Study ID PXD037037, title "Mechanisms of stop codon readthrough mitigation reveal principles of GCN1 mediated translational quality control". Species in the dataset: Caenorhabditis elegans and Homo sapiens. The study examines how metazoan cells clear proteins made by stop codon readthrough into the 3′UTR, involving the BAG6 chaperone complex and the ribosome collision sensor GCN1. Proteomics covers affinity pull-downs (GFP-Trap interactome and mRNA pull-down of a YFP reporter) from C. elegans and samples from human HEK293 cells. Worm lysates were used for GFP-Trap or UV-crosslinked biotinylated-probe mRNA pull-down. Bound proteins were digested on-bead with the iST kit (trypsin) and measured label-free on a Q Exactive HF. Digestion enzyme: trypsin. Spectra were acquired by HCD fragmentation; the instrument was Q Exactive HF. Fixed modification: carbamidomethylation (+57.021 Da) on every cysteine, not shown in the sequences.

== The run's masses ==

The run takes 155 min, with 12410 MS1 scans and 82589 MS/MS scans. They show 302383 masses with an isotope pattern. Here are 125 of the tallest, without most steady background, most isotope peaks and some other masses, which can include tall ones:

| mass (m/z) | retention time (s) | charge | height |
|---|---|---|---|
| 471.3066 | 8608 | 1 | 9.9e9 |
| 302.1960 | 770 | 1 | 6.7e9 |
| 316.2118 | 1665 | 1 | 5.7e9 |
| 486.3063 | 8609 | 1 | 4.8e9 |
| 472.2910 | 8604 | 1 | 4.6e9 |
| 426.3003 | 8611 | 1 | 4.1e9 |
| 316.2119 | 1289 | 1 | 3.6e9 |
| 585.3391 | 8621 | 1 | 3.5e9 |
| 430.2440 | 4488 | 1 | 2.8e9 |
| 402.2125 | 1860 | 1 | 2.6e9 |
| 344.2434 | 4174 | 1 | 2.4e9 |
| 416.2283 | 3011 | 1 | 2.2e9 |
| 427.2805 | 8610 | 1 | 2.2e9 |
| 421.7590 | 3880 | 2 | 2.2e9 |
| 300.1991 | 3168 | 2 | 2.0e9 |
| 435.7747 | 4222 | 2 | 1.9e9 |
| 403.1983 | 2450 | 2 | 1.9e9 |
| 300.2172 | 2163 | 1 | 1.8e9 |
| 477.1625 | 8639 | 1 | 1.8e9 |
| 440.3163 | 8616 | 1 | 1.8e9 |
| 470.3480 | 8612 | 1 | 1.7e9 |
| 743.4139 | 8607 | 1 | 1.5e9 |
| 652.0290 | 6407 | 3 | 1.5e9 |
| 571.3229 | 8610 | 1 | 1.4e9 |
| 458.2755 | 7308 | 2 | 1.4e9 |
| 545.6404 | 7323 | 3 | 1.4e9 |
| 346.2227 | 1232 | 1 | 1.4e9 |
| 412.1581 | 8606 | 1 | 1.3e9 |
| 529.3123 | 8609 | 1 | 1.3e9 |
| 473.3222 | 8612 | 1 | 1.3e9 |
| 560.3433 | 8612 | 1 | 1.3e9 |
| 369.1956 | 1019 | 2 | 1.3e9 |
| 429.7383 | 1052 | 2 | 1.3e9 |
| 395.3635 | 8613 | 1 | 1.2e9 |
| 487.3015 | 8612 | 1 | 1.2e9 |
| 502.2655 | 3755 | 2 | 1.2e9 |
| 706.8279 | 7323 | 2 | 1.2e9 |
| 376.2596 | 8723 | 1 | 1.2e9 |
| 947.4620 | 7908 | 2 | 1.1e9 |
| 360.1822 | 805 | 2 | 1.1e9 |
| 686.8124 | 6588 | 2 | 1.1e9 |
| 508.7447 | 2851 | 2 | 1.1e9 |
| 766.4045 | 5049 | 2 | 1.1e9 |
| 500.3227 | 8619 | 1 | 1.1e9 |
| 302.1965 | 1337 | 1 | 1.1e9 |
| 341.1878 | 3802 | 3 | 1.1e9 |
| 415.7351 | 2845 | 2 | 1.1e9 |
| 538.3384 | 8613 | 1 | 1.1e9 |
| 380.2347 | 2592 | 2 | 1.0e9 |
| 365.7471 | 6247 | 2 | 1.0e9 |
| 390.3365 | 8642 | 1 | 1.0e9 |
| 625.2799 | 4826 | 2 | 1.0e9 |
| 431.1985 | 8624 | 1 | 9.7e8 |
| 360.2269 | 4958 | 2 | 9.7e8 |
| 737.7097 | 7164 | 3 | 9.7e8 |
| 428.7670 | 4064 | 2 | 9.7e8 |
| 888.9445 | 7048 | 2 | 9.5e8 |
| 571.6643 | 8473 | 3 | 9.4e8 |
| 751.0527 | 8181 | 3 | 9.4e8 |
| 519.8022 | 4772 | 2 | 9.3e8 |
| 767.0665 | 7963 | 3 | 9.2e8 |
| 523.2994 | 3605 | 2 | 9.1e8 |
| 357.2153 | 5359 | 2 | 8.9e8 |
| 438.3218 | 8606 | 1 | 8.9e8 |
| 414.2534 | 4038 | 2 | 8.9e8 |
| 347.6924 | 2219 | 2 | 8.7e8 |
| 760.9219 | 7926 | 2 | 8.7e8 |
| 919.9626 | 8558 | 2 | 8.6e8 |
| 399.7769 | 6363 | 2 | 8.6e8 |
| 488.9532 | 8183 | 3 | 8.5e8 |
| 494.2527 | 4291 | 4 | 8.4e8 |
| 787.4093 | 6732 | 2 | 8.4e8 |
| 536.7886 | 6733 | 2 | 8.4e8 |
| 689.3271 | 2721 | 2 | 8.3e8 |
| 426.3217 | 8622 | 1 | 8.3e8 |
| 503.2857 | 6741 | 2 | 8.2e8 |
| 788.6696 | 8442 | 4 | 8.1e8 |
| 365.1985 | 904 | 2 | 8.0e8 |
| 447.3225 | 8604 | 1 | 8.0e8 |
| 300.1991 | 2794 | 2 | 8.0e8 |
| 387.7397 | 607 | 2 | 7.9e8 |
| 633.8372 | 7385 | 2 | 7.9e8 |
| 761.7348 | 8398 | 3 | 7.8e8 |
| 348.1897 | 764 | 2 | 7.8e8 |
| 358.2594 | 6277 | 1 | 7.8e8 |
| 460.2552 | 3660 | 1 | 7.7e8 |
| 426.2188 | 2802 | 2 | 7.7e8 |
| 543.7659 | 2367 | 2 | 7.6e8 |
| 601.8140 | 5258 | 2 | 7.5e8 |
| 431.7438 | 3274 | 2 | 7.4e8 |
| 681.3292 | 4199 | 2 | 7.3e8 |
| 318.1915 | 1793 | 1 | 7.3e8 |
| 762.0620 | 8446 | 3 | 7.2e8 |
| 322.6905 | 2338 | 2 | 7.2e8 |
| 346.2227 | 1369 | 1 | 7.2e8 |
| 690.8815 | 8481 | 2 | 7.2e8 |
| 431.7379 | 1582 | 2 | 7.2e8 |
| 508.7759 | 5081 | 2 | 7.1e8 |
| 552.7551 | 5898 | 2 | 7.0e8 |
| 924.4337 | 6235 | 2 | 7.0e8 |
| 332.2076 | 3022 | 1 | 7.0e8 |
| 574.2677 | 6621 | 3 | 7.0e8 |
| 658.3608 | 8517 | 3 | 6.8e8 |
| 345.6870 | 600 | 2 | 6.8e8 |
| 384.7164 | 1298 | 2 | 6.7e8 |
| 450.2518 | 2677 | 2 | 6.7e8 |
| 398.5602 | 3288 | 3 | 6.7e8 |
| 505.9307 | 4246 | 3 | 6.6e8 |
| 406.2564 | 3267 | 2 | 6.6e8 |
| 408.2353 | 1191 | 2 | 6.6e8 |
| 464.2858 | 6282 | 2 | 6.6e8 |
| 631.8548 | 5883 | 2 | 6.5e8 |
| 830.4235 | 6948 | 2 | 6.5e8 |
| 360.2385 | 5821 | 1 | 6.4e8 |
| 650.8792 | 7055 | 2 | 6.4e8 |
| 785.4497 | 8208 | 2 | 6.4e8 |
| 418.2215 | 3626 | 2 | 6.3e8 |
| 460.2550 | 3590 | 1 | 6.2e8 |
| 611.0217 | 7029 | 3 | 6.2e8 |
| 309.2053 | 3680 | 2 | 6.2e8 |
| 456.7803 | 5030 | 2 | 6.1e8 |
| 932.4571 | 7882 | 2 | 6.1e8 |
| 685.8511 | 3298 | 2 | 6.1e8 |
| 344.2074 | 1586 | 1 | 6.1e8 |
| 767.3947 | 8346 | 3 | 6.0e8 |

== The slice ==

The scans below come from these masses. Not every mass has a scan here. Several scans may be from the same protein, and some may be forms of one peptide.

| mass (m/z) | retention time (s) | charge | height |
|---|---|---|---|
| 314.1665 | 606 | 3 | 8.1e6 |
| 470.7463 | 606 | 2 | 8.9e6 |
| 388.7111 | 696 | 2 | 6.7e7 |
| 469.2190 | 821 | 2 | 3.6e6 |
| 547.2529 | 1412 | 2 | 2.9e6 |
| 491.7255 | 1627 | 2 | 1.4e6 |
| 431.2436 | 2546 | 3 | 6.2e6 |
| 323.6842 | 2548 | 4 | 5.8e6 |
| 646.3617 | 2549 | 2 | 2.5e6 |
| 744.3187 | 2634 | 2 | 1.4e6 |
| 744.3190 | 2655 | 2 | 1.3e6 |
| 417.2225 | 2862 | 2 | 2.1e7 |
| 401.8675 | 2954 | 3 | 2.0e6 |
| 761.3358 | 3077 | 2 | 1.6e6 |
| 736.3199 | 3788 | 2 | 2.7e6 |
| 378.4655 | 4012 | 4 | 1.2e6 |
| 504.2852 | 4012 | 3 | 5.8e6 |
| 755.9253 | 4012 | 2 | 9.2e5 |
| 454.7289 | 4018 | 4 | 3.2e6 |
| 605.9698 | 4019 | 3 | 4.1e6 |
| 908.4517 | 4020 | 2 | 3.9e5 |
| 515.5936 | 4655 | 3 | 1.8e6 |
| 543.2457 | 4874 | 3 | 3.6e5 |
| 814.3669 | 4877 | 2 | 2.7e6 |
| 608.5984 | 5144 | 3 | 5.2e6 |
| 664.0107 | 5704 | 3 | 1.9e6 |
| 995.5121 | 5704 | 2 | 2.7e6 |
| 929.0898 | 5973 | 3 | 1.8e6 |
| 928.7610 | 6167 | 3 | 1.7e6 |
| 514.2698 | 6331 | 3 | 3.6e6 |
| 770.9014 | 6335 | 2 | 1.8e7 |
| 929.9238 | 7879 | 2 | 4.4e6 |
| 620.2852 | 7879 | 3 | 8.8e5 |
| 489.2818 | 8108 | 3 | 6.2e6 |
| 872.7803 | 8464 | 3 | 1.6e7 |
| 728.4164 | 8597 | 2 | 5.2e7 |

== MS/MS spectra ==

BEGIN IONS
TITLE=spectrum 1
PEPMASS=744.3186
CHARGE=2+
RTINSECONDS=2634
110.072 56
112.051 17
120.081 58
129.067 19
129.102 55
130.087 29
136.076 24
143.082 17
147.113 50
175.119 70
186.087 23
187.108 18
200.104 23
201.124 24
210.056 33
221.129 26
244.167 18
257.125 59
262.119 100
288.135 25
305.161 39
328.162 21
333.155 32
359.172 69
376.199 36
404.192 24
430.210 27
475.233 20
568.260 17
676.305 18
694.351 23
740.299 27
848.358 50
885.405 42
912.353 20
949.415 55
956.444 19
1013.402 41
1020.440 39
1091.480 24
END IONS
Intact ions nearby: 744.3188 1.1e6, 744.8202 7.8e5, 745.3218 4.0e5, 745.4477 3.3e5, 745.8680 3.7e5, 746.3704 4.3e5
Ions assigned:
175.119	y1
568.260	y4
740.299	y6
912.353	y8
1013.402	y9
262.119	b3
333.155	b4
404.192	b5
475.233	b6
676.305	y6-CH4SO
848.358	y8-CH4SO
1020.440	y10-CH4SO
1091.480	y11-CH4SO
305.161	a4
376.199	a5
186.087	int. GGA
200.104	int. GAA
257.125	int. GGAA
120.081	imm. F
Assignment: FGGAAATGDGDVM[+15.9949]M[+15.9949]R, 0.99
From: Putative N(4)-(beta-N-acetylglucosaminyl)-L-asparaginase (R04B3.2, Q21697)

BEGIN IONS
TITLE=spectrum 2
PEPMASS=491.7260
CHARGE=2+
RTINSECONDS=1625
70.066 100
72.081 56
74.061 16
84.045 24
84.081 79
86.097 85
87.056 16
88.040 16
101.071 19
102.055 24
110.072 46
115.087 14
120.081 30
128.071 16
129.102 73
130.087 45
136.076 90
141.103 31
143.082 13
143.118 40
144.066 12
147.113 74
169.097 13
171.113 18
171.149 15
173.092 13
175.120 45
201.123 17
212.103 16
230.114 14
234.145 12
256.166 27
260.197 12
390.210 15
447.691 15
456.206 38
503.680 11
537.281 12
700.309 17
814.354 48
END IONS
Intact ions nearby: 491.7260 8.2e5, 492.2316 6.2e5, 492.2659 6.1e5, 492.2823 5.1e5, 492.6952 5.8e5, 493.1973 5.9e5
Ions assigned:
175.120	y1
390.210	y3
537.281	y4
700.309	y5
814.354	y6
456.206	y7++
169.097	b2
447.691	y7-NH3++
141.103	a2
70.066	imm. P
74.061	imm. T
87.056	imm. N
120.081	imm. F
Assignment: APNM[+31.9898]FNTR, 0.90
From: Small ribosomal subunit protein eS1 (rps-3A, P48154)

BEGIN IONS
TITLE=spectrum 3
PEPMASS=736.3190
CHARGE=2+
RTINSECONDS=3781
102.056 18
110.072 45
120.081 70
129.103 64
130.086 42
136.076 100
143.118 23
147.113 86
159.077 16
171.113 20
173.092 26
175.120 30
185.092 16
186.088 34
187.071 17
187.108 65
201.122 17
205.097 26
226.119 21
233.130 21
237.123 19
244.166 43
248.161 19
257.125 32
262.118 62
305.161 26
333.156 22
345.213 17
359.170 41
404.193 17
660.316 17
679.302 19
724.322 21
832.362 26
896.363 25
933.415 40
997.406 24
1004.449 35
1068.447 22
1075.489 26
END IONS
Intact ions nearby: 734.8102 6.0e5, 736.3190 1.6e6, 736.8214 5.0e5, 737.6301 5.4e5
Against scan 1, this peptide measures about 16.00 Da lighter. The peaks in common include scan 1's b3, b4, b5 and y1. Moved by the same mass: scan 1's y8 to 896.363, y9 to 997.406.
Ions assigned:
175.120	y1
896.363	y8
997.406	y9
1068.447	y10
205.097	b2
262.118	b3
333.156	b4
404.193	b5
660.316	y6-CH4SO
832.362	y8-CH4SO
933.415	y9-CH4SO
1004.449	y10-CH4SO
1075.489	y11-CH4SO
305.161	a4
186.088	int. GGA
257.125	int. GGAA
120.081	imm. F
Assignment: FGGAAATGDGDVM[+15.9949]MR, 0.60; alternatively FGGAAATGDGDVMM[+15.9949]R, 0.40
The site of the modification is ambiguous.
From: Putative N(4)-(beta-N-acetylglucosaminyl)-L-asparaginase (R04B3.2, Q21697)

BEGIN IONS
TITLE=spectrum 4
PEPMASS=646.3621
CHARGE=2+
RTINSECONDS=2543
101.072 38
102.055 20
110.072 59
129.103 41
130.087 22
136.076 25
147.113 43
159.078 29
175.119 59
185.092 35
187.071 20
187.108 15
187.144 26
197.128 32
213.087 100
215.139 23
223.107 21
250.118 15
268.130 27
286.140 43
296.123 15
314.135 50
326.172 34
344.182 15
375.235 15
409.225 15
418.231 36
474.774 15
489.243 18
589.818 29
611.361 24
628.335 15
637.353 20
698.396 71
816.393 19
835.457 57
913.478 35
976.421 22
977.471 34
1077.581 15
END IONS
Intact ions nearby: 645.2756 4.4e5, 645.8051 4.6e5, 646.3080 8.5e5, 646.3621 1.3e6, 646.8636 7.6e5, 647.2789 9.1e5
Ions assigned:
175.119	y1
375.235	y3
611.361	y5
698.396	y6
835.457	y7
418.231	y7++
474.774	y8++
1077.581	y9
589.818	y10++
215.139	b2
344.182	b3
409.225	y7-H2O++
197.128	b2-H2O
326.172	b3-H2O
187.144	a2
637.353	parent-H2O++
102.055	imm. E
110.072	imm. H
Assignment: LTELHSHVLSR, 0.99
From: Hepatocyte growth factor-regulated tyrosine kinase substrate (hgrs-1, Q17796)

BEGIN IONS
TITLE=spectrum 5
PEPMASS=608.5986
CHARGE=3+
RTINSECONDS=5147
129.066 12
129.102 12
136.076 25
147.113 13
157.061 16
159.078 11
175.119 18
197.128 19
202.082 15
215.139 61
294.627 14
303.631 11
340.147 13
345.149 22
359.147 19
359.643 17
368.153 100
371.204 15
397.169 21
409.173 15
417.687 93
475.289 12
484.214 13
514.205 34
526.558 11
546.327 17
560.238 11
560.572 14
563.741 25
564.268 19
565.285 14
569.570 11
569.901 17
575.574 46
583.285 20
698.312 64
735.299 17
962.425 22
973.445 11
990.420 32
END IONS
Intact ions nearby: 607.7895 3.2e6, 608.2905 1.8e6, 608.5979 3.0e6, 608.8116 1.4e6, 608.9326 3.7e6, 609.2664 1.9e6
Ions assigned:
575.574	y14+++
371.204	b3
583.285	b5
698.312	b6
990.420	b8
962.425	a8
136.076	imm. Y
Assignment: VDRPDDYEPPVQQEV with a calcium ion in place of two protons (+37.947 Da); the site is not settled, 0.40
From: Small ribosomal subunit protein eS1 (rps-3A, P48154), if the peptide is right

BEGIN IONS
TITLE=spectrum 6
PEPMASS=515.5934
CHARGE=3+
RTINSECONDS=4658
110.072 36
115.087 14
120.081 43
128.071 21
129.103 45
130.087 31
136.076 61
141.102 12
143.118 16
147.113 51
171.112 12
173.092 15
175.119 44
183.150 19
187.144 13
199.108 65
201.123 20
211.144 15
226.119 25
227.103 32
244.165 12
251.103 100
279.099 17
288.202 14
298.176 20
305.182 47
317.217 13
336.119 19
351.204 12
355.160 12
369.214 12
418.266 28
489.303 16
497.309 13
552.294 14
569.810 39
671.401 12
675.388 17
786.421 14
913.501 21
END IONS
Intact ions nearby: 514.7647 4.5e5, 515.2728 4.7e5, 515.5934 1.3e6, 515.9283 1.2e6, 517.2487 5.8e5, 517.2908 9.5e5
Ions assigned:
175.119	y1
288.202	y2
671.401	y5
913.501	y7
569.810	y9++
279.099	b2
336.119	b3
251.103	a2
226.119	int. GAP
110.072	imm. H
120.081	imm. F
136.076	imm. Y
Assignment: DYGAPQNQHFVLR, 0.99
From: RRM domain-containing protein (hrpf-1, Q9BIB7)

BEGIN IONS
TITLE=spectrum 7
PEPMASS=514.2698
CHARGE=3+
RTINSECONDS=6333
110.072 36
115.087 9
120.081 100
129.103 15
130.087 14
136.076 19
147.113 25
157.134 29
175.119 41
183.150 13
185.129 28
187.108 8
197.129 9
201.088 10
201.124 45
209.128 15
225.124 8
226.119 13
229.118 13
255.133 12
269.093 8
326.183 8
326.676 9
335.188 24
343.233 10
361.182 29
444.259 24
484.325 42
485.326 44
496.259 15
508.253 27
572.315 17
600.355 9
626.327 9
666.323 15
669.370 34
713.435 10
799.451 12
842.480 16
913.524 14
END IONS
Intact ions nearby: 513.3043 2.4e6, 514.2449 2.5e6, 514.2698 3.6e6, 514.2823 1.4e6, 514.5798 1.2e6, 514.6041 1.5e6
Ions assigned:
175.119	y1
444.259	y4
572.315	y5
669.370	y6
335.188	y6++
496.259	b5
326.183	y3-NH3
326.676	y6-NH3++
120.081	imm. F
Assignment: FGPPPFASAPQTAPR, 0.90
From: RRM domain-containing protein (hrpf-1, Q9BIB7)

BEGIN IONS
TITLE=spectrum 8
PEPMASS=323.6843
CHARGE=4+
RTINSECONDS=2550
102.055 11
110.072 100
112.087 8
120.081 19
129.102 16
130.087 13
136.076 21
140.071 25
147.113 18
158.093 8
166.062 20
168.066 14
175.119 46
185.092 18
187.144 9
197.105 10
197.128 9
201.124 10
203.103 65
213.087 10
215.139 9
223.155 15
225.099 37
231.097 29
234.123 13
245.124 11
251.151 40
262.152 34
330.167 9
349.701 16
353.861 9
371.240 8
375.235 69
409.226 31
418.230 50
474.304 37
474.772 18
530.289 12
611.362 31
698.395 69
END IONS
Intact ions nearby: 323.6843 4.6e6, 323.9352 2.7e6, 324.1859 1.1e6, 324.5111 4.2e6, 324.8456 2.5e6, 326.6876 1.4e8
The same neutral mass as scan 4, at another charge and at about the same time. The peaks in common include scan 4's b2, y1, y3, y5, y6, y7++ and y8++.
Ions assigned:
175.119	y1
262.152	y2
375.235	y3
474.304	y4
611.362	y5
698.395	y6
349.701	y6++
418.230	y7++
474.772	y8++
215.139	b2
158.093	y1-NH3
245.124	y2-NH3
409.226	y7-H2O++
530.289	y9-H2O++
197.128	b2-H2O
187.144	a2
197.105	int. HS-CO
201.124	int. LS
203.103	int. TE-CO
213.087	int. TE-H2O
223.155	int. LH-CO
225.099	int. HS
231.097	int. TE
251.151	int. LH
102.055	imm. E
110.072	imm. H
112.087	imm. R-NH3
Assignment: LTELHSHVLSR, 0.99
From: Hepatocyte growth factor-regulated tyrosine kinase substrate (hgrs-1, Q17796)

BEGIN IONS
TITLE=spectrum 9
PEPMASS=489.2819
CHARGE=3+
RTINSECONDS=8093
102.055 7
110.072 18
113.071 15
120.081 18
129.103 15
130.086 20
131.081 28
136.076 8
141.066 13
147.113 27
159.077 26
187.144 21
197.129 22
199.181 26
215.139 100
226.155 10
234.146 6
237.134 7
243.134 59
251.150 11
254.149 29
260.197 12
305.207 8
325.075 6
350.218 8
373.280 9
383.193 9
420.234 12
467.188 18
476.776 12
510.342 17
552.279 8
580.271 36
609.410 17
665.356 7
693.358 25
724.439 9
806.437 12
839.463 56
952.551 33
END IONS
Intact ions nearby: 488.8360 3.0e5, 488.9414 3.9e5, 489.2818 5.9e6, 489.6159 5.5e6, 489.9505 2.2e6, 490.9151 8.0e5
Ions assigned: nothing assigned
Assignment: not identified

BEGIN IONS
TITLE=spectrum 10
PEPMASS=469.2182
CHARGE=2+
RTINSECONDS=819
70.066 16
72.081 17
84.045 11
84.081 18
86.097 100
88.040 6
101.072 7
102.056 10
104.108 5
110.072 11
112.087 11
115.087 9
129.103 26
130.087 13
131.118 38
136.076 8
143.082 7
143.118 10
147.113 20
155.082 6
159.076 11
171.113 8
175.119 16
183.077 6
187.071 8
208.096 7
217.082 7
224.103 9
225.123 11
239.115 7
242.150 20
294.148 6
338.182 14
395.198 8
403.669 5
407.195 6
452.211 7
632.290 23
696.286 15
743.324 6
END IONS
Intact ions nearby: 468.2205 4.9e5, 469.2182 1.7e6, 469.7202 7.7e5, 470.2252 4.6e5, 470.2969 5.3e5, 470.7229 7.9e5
Ions assigned:
147.113	y1
294.148	y2
395.198	y3
696.286	y6
242.150	b2
129.103	y1-H2O
130.087	y1-NH3
632.290	y6-CH4SO
403.669	y7-H2O++
225.123	b2-NH3
84.045	imm. Q-NH3
84.081	imm. K-NH3
86.097	imm. L/I
88.040	imm. D
101.072	imm. Q
Assignment: LQADDTM[+15.9949]K, 0.99
From: Hepatocyte growth factor-regulated tyrosine kinase substrate (hgrs-1, Q17796)

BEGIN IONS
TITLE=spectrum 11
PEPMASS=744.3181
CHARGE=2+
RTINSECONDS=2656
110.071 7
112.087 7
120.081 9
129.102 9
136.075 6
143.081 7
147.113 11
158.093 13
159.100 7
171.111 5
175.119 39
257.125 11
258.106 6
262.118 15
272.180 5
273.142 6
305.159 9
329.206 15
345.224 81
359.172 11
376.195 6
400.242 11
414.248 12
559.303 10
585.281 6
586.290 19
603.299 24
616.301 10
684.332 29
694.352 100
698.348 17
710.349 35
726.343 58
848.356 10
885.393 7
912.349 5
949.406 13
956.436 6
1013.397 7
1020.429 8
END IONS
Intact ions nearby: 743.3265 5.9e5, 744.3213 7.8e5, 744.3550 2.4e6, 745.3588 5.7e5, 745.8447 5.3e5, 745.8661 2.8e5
The same precursor as scan 1 and at about the same time. Shared peaks include scan 1's b3, y1, y8 and y9.
Ions assigned:
175.119	y1
912.349	y8
1013.397	y9
262.118	b3
158.093	y1-NH3
848.356	y8-CH4SO
949.406	y9-CH4SO
112.087	imm. R-NH3
120.081	imm. F
Assignment: FGGAAATGDGDVM[+15.9949]M[+15.9949]R, 0.90
From: Putative N(4)-(beta-N-acetylglucosaminyl)-L-asparaginase (R04B3.2, Q21697)

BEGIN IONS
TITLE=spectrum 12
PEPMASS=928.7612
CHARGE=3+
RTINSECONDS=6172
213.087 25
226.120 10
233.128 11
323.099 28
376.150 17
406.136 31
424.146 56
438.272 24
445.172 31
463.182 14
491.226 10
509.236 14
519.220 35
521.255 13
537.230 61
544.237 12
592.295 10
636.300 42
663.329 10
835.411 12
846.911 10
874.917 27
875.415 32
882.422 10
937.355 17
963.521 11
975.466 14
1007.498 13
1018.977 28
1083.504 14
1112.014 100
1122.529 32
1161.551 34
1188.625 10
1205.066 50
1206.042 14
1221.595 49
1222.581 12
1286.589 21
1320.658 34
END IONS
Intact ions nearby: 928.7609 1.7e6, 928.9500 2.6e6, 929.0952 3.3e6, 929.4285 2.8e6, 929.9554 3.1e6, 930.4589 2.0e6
Ions assigned:
846.911	y18++
882.422	y19++
975.466	y20++
1018.977	y21++
1083.504	y22++
1112.014	y23++
1161.551	y24++
1205.066	y25++
1286.589	y26++
213.087	b2
376.150	b3
463.182	b4
1221.595	y12-H2O
1222.581	y12-NH3
445.172	b4-H2O
544.237	b5-H2O
Assignment: DPYSVGESWANGAGGPGGPPPVSSDRDR, 0.90
From: RRM domain-containing protein (hrpf-1, Q9BIB7)

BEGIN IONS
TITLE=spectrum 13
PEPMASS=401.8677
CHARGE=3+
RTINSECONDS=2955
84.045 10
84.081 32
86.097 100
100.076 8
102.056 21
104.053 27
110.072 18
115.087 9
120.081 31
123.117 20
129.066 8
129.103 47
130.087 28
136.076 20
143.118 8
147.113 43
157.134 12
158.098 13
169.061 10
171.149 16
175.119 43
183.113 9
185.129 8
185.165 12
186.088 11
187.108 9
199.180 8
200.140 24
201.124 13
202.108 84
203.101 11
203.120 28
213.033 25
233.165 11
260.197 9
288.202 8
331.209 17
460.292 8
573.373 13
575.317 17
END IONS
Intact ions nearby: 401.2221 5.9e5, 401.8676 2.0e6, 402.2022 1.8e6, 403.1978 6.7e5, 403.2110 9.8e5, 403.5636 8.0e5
Ions assigned:
147.113	y1
129.103	y1-H2O
130.087	y1-NH3
203.120	a2
84.081	imm. K-NH3
86.097	imm. L/I
104.053	imm. M
110.072	imm. H
Assignment: MVVDTHNLM[+15.9949]K, 0.35; alternatively M[+15.9949]VVDTHNLMK, 0.25
The site of the modification is ambiguous.
From: Hepatocyte growth factor-regulated tyrosine kinase substrate (hgrs-1, Q17796), if the peptide is right

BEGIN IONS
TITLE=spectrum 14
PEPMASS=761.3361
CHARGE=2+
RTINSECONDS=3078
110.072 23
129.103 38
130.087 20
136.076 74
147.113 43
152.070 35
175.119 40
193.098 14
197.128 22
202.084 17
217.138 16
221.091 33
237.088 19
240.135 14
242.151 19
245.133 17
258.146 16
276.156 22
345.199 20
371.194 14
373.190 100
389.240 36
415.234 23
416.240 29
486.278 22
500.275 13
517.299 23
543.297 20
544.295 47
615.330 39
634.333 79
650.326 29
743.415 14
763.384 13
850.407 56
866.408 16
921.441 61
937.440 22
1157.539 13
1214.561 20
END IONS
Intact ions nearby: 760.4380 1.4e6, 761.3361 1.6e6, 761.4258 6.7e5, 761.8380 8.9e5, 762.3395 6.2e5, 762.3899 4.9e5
Ions assigned: nothing assigned
Assignment: no peptide assigned

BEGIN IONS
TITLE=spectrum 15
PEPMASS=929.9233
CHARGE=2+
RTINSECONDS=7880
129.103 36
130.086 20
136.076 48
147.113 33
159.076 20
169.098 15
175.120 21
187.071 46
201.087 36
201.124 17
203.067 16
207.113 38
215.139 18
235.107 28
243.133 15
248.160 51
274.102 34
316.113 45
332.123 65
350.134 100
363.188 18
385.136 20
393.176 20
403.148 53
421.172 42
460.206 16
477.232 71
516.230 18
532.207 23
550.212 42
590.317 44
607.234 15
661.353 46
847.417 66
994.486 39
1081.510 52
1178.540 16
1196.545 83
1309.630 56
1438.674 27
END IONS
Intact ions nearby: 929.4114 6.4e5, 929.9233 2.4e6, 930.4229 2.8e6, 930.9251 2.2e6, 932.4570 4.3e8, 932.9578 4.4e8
Ions assigned:
147.113	y1
248.160	y2
363.188	y3
477.232	y4
590.317	y5
661.353	y6
847.417	y8
994.486	y9
1081.510	y10
1196.545	y11
1309.630	y12
1438.674	y13
235.107	b2
350.134	b3
421.172	b4
550.212	b5
129.103	y1-H2O
130.086	y1-NH3
460.206	y4-NH3
1178.540	y11-H2O
332.123	b3-H2O
532.207	b5-H2O
207.113	a2
393.176	a4
159.076	int. DA-CO
187.071	int. DA
201.087	int. AE
203.067	int. SD
215.139	int. EI-CO
243.133	int. EI
274.102	int. SDA
316.113	int. DAE
403.148	int. SDAE
Assignment: FSDAEIDSFGEALNDTK, 0.99
From: Deoxyhypusine hydroxylase (dohh-1, Q17949)

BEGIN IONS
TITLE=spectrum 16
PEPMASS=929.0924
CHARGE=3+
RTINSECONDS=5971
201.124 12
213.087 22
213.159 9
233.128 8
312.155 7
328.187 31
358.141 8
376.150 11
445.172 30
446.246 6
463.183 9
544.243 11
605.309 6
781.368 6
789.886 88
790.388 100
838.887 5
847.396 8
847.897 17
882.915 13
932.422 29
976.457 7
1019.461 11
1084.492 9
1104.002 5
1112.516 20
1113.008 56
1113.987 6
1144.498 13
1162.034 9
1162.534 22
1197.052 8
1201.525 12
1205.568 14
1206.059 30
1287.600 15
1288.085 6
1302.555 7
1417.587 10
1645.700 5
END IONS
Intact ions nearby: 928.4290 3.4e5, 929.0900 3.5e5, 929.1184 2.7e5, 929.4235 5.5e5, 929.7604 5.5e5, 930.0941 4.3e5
Relative to scan 12, the neutral mass is about 0.99 Da heavier. Recurring here: that scan's b2, b3 and b4. Shifted by that mass, divided by the ion's charge: scan 12's y18++ to 847.396, y19++ to 882.915, y21++ to 1019.461, y23++ to 1112.516, y24++ to 1162.034.
Ions assigned:
446.246	y3
789.886	y17++
847.396	y18++
882.915	y19++
1019.461	y21++
1112.516	y23++
1162.034	y24++
1205.568	y25++
213.087	b2
376.150	b3
463.183	b4
781.368	y17-NH3++
838.887	y18-NH3++
1104.002	y23-NH3++
1197.052	y25-NH3++
358.141	b3-H2O
445.172	b4-H2O
544.243	b5-H2O
790.388	y17++ M+1
847.897	y18++ M+1
1162.534	y24++ M+1
1206.059	y25++ M+1
Assignment: DPYSVGESWAN[+0.9840]GAGGPGGPPPVSSDRDR, 0.90
From: RRM domain-containing protein (hrpf-1, Q9BIB7)

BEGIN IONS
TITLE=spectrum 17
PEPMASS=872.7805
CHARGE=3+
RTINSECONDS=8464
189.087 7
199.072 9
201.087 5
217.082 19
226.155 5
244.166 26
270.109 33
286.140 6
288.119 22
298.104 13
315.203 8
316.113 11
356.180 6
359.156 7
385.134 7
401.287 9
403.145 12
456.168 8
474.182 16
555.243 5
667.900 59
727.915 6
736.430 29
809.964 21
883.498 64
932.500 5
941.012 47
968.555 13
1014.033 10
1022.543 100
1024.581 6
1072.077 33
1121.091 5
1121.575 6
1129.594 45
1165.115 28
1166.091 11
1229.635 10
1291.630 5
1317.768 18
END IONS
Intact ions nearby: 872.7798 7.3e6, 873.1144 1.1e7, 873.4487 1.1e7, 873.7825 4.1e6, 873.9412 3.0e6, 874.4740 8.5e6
Ions assigned:
401.287	y3
315.203	y5++
968.555	y8
667.900	y11++
736.430	y12++
809.964	y13++
883.498	y14++
941.012	y15++
1022.543	y16++
1072.077	y17++
1129.594	y18++
1165.115	y19++
1229.635	y20++
288.119	b3
359.156	b4
474.182	b5
1317.768	y11-NH3
727.915	y12-NH3++
932.500	y15-NH3++
1014.033	y16-NH3++
270.109	b3-H2O
456.168	b5-H2O
555.243	b6-H2O
189.087	int. SE-CO
199.072	int. SE-H2O
201.087	int. EA
217.082	int. SE
286.140	int. ADV
298.104	int. EAD-H2O
316.113	int. EAD
403.145	int. SEAD
Assignment: ASEADVYDFFHPIRPNQVELLR, 0.99
From: RRM domain-containing protein (hrpf-1, Q9BIB7)

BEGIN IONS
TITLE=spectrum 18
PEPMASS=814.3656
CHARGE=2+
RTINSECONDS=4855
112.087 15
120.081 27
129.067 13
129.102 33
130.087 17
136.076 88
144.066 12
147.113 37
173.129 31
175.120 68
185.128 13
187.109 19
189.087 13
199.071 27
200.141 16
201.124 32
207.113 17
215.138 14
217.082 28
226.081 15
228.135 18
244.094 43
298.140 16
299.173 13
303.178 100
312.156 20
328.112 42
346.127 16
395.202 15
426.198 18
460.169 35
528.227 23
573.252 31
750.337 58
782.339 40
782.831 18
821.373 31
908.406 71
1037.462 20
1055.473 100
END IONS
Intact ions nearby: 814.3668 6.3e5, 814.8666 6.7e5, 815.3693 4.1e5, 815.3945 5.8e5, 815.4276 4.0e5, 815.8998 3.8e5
Ions assigned:
175.120	y1
303.178	y3
750.337	y8
821.373	y9
908.406	y10
1055.473	y11
217.082	b2
346.127	b3
460.169	b4
573.252	b5
1037.462	y11-H2O
199.071	b2-H2O
328.112	b3-H2O
189.087	a2
129.067	int. AG
200.141	int. NI-CO
226.081	int. EN-H2O
228.135	int. NI
244.094	int. EN
112.087	imm. R-NH3
120.081	imm. F
Assignment: DTENIFSAGTSSN[+0.9840]GAR, 0.98
From: Putative N(4)-(beta-N-acetylglucosaminyl)-L-asparaginase (R04B3.2, Q21697)

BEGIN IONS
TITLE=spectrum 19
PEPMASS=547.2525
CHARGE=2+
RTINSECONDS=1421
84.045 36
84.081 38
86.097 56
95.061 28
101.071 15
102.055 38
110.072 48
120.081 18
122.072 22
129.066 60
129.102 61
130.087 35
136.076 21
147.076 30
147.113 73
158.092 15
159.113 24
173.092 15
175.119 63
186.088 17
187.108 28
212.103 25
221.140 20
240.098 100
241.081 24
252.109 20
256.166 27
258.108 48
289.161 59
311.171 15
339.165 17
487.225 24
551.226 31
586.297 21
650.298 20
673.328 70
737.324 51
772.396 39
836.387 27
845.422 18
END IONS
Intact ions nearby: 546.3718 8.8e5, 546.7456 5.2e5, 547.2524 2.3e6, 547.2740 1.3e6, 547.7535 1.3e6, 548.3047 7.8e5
Ions assigned:
175.119	y1
289.161	y2
551.226	y4
650.298	y5
737.324	y6
836.387	y7
258.108	b2
158.092	y1-NH3
487.225	y4-CH4SO
586.297	y5-CH4SO
673.328	y6-CH4SO
772.396	y7-CH4SO
240.098	b2-H2O
241.081	b2-NH3
339.165	b3-H2O
102.055	a1
84.045	imm. E-H2O
101.071	imm. Q
Assignment: EQVSVM[+15.9949]DNR, 0.99
From: Hepatocyte growth factor-regulated tyrosine kinase substrate (hgrs-1, Q17796)

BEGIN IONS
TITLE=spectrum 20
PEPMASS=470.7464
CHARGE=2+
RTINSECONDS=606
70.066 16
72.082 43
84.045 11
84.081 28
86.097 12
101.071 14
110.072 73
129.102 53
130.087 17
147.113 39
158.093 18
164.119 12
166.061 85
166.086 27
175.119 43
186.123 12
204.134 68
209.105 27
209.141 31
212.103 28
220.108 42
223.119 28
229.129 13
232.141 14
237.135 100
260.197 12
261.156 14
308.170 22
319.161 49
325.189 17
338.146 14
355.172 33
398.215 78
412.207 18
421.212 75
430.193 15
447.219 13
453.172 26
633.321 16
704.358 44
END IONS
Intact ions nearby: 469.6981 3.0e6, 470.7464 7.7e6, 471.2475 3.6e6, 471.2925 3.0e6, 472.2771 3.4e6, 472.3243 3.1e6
Ions assigned:
147.113	y1
204.134	y2
319.161	y3
447.219	y4
633.321	y6
704.358	y7
421.212	y8++
237.135	b2
308.170	b3
129.102	y1-H2O
130.087	y1-NH3
186.123	y2-H2O
430.193	y4-NH3
412.207	y8-H2O++
209.141	a2
209.105	int. HA
72.082	imm. V
84.045	imm. Q-NH3
84.081	imm. K-NH3
101.071	imm. Q
110.072	imm. H
Assignment: VHASVQN[+0.9840]GK, 0.99
From: EGF-like domain-containing protein C02B10.3 (C02B10.3, O44443)

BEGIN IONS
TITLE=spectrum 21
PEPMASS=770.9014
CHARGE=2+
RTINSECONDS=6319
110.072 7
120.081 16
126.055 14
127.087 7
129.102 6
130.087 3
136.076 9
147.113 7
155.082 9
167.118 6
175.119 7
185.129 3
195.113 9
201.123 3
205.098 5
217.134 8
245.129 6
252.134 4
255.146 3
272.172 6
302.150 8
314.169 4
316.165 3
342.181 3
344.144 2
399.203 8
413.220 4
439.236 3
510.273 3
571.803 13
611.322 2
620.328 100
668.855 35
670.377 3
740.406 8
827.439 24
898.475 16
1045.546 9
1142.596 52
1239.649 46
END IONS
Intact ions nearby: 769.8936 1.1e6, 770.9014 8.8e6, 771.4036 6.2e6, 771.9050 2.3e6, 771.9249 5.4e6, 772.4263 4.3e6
Ions assigned:
175.119	y1
272.172	y2
740.406	y7
827.439	y8
898.475	y9
1045.546	y10
1142.596	y11
571.803	y11++
1239.649	y12
620.328	y12++
668.855	y13++
205.098	b2
302.150	b3
399.203	b4
255.146	y2-NH3
611.322	y12-H2O++
127.087	int. GP-CO
155.082	int. GP
167.118	int. PP-CO
195.113	int. PP
217.134	int. PF-CO
245.129	int. PF
252.134	int. GPP
316.165	int. PFA
342.181	int. PPF
413.220	int. PPFA
439.236	int. PPPF
510.273	int. PPPFA
120.081	imm. F
Assignment: FGPPPFASAPQTAPR, 0.99
From: RRM domain-containing protein (hrpf-1, Q9BIB7)

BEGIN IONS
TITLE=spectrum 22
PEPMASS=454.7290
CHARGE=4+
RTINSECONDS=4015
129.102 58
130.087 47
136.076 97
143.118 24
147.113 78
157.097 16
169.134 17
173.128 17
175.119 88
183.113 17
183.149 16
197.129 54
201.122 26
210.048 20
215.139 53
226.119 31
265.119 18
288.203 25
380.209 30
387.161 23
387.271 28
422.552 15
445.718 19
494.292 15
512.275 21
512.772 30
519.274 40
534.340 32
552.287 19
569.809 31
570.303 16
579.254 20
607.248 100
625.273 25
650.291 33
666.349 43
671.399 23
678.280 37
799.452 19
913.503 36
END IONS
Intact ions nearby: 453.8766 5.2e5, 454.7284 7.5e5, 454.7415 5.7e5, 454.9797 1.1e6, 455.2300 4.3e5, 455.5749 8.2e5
Compared with scan 6, the neutral mass is about 271.13 Da heavier. Recurring here: scan 6's y1, y2, y5, y7 and y9++. Shifted by that mass: that scan's b3 to 607.248 (b5 here).
Ions assigned:
175.119	y1
288.203	y2
387.271	y3
534.340	y4
671.399	y5
799.452	y6
913.503	y7
569.809	y9++
380.209	y9+++
387.161	b3
607.248	b5
678.280	b6
512.772	y8-NH3++
579.254	a5
650.291	a6
226.119	int. PQ
136.076	imm. Y
Assignment: DRDYGAPQNQHFVLR, 0.99
From: RRM domain-containing protein (hrpf-1, Q9BIB7)

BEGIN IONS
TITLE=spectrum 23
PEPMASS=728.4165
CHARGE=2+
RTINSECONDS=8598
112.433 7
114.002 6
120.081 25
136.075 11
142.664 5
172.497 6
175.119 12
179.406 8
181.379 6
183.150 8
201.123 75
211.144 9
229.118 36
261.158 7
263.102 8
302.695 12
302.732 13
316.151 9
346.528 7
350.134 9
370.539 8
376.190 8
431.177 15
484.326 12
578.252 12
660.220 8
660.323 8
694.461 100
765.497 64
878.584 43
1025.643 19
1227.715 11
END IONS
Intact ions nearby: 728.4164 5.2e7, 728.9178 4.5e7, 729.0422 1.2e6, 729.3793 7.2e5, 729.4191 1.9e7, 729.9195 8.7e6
Ions assigned:
175.119	y1
484.326	y4
694.461	y6
765.497	y7
878.584	y8
1025.643	y9
1227.715	y11
229.118	b2
316.151	b3
431.177	b4
578.252	b5
201.123	a2
183.150	int. PL-CO
211.144	int. PL
261.158	int. FL
263.102	int. DF
350.134	int. SDF
376.190	int. DFL
120.081	imm. F
Assignment: DISDFLAPLPIVR, 0.99
From: RRM domain-containing protein (hrpf-1, Q9BIB7)

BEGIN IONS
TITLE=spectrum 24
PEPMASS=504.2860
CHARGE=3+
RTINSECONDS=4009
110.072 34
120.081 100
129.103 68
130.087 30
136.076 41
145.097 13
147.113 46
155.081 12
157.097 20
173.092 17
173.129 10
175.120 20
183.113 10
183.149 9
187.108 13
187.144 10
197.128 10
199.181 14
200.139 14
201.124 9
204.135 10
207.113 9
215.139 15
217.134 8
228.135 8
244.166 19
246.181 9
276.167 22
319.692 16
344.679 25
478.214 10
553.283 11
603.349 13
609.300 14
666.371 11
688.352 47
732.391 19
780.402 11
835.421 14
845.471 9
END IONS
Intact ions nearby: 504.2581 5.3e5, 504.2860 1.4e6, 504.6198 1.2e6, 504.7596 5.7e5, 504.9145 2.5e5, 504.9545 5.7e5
Ions assigned:
147.113	y1
246.181	y2
603.349	y6
732.391	y7
845.471	y8
553.283	b4
666.371	b5
129.103	y1-H2O
130.087	y1-NH3
201.124	y4-NH3++
110.072	imm. H
Assignment: KWHTLIEANTAVK, 0.99
From: Small ribosomal subunit protein eS1 (rps-3A, P48154)

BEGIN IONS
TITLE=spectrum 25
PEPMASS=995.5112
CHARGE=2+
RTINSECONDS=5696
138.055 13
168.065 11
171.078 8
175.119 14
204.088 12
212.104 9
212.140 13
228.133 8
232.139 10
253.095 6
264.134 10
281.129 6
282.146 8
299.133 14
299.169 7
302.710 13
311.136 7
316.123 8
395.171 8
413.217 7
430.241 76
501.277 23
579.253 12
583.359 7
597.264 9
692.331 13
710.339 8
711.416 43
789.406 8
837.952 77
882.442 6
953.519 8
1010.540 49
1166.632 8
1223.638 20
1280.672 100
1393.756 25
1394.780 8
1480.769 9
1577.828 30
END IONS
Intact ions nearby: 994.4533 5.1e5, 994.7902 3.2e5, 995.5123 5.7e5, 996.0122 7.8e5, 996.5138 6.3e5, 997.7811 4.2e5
Ions assigned:
175.119	y1
232.139	y2
430.241	y4
501.277	y5
711.416	y7
953.519	y11
1010.540	y12
1166.632	y14
1223.638	y15
1280.672	y16
1393.756	y17
1480.769	y18
1577.828	y19
837.952	y20++
316.123	b5
597.264	b8
710.339	b9
413.217	y4-NH3
395.171	b6-H2O
579.253	b8-H2O
692.331	b9-H2O
212.104	int. GGP
228.133	int. IGG
264.134	int. PPS-H2O
282.146	int. PPS
299.133	int. SGGP
Assignment: GGSGGPPSIGGGVGGGGAPLAPTGR, 0.99
From: RRM domain-containing protein (hrpf-1, Q9BIB7)

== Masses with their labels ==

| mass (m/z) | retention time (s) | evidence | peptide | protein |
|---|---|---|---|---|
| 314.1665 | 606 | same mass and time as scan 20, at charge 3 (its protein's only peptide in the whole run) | VHASVQN[+0.9840]GK | C02B10.3 (rests on one peptide) |
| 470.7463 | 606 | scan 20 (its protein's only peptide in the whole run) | VHASVQN[+0.9840]GK | C02B10.3 (rests on one peptide) |
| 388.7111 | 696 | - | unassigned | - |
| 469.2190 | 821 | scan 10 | LQADDTM[+15.9949]K | hgrs-1 |
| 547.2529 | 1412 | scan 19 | EQVSVM[+15.9949]DNR | hgrs-1 |
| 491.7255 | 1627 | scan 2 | APNM[+31.9898]FNTR | rps-3A |
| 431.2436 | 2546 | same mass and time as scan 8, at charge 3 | LTELHSHVLSR | hgrs-1 |
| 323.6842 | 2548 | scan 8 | LTELHSHVLSR | hgrs-1 |
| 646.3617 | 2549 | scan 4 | LTELHSHVLSR | hgrs-1 |
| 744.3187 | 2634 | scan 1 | FGGAAATGDGDVM[+15.9949]M[+15.9949]R | R04B3.2 |
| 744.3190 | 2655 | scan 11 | FGGAAATGDGDVM[+15.9949]M[+15.9949]R | R04B3.2 |
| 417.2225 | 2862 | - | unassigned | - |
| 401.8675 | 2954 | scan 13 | MVVDTHNLM[+15.9949]K (only a guess) | hgrs-1, if the peptide is right |
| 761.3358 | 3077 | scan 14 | unassigned | - |
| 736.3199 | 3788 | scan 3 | FGGAAATGDGDVM[+15.9949]MR (site uncertain) | R04B3.2 |
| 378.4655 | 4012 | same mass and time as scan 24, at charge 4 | KWHTLIEANTAVK | rps-3A |
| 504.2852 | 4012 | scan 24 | KWHTLIEANTAVK | rps-3A |
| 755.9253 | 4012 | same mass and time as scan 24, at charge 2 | KWHTLIEANTAVK | rps-3A |
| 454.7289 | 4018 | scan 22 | DRDYGAPQNQHFVLR | hrpf-1 |
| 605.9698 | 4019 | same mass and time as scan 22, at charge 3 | DRDYGAPQNQHFVLR | hrpf-1 |
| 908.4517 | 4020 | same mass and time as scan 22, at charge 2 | DRDYGAPQNQHFVLR | hrpf-1 |
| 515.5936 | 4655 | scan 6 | DYGAPQNQHFVLR | hrpf-1 |
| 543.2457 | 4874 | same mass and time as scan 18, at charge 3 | DTENIFSAGTSSN[+0.9840]GAR | R04B3.2 |
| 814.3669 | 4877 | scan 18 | DTENIFSAGTSSN[+0.9840]GAR | R04B3.2 |
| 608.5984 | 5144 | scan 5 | VDRPDDYEPPVQQEV plus a calcium ion in place of two protons (+37.947 Da), site not determined (only a guess) | rps-3A, if the peptide is right |
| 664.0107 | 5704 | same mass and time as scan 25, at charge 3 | GGSGGPPSIGGGVGGGGAPLAPTGR | hrpf-1 |
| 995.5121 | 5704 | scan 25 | GGSGGPPSIGGGVGGGGAPLAPTGR | hrpf-1 |
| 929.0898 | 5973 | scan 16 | DPYSVGESWAN[+0.9840]GAGGPGGPPPVSSDRDR | hrpf-1 |
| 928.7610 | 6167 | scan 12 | DPYSVGESWANGAGGPGGPPPVSSDRDR | hrpf-1 |
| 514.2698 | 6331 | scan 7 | FGPPPFASAPQTAPR | hrpf-1 |
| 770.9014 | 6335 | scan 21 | FGPPPFASAPQTAPR | hrpf-1 |
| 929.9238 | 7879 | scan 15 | FSDAEIDSFGEALNDTK | dohh-1 |
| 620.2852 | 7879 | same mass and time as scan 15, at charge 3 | FSDAEIDSFGEALNDTK | dohh-1 |
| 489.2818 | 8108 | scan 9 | unassigned | - |
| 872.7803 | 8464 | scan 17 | ASEADVYDFFHPIRPNQVELLR | hrpf-1 |
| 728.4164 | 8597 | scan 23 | DISDFLAPLPIVR | hrpf-1 |

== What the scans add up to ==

- Scans 1, 3, 11 and 18: 2 peptides of Putative N(4)-(beta-N-acetylglucosaminyl)-L-asparaginase (R04B3.2, Q21697). These scans cover residues 219-234 and 256-270 of its 363 residues.
- Scans 2 and 24: 2 peptides of Small ribosomal subunit protein eS1 (rps-3A, P48154). These scans cover residues 33-40 and 114-126 of its 257 residues. Scan 5 may belong here too.
- Scans 4, 8, 10 and 19: 3 peptides of Hepatocyte growth factor-regulated tyrosine kinase substrate (hgrs-1, Q17796). These scans cover residues 396-403, 410-418 and 442-452 of its 729 residues. Scan 13 may belong here too.
- Scans 6, 7, 12, 16, 17, 21, 22, 23 and 25: 7 peptides of RRM domain-containing protein (hrpf-1, Q9BIB7). These scans cover residues 138-150, 217-231, 365-417, 460-474 and 482-503 of its 549 residues.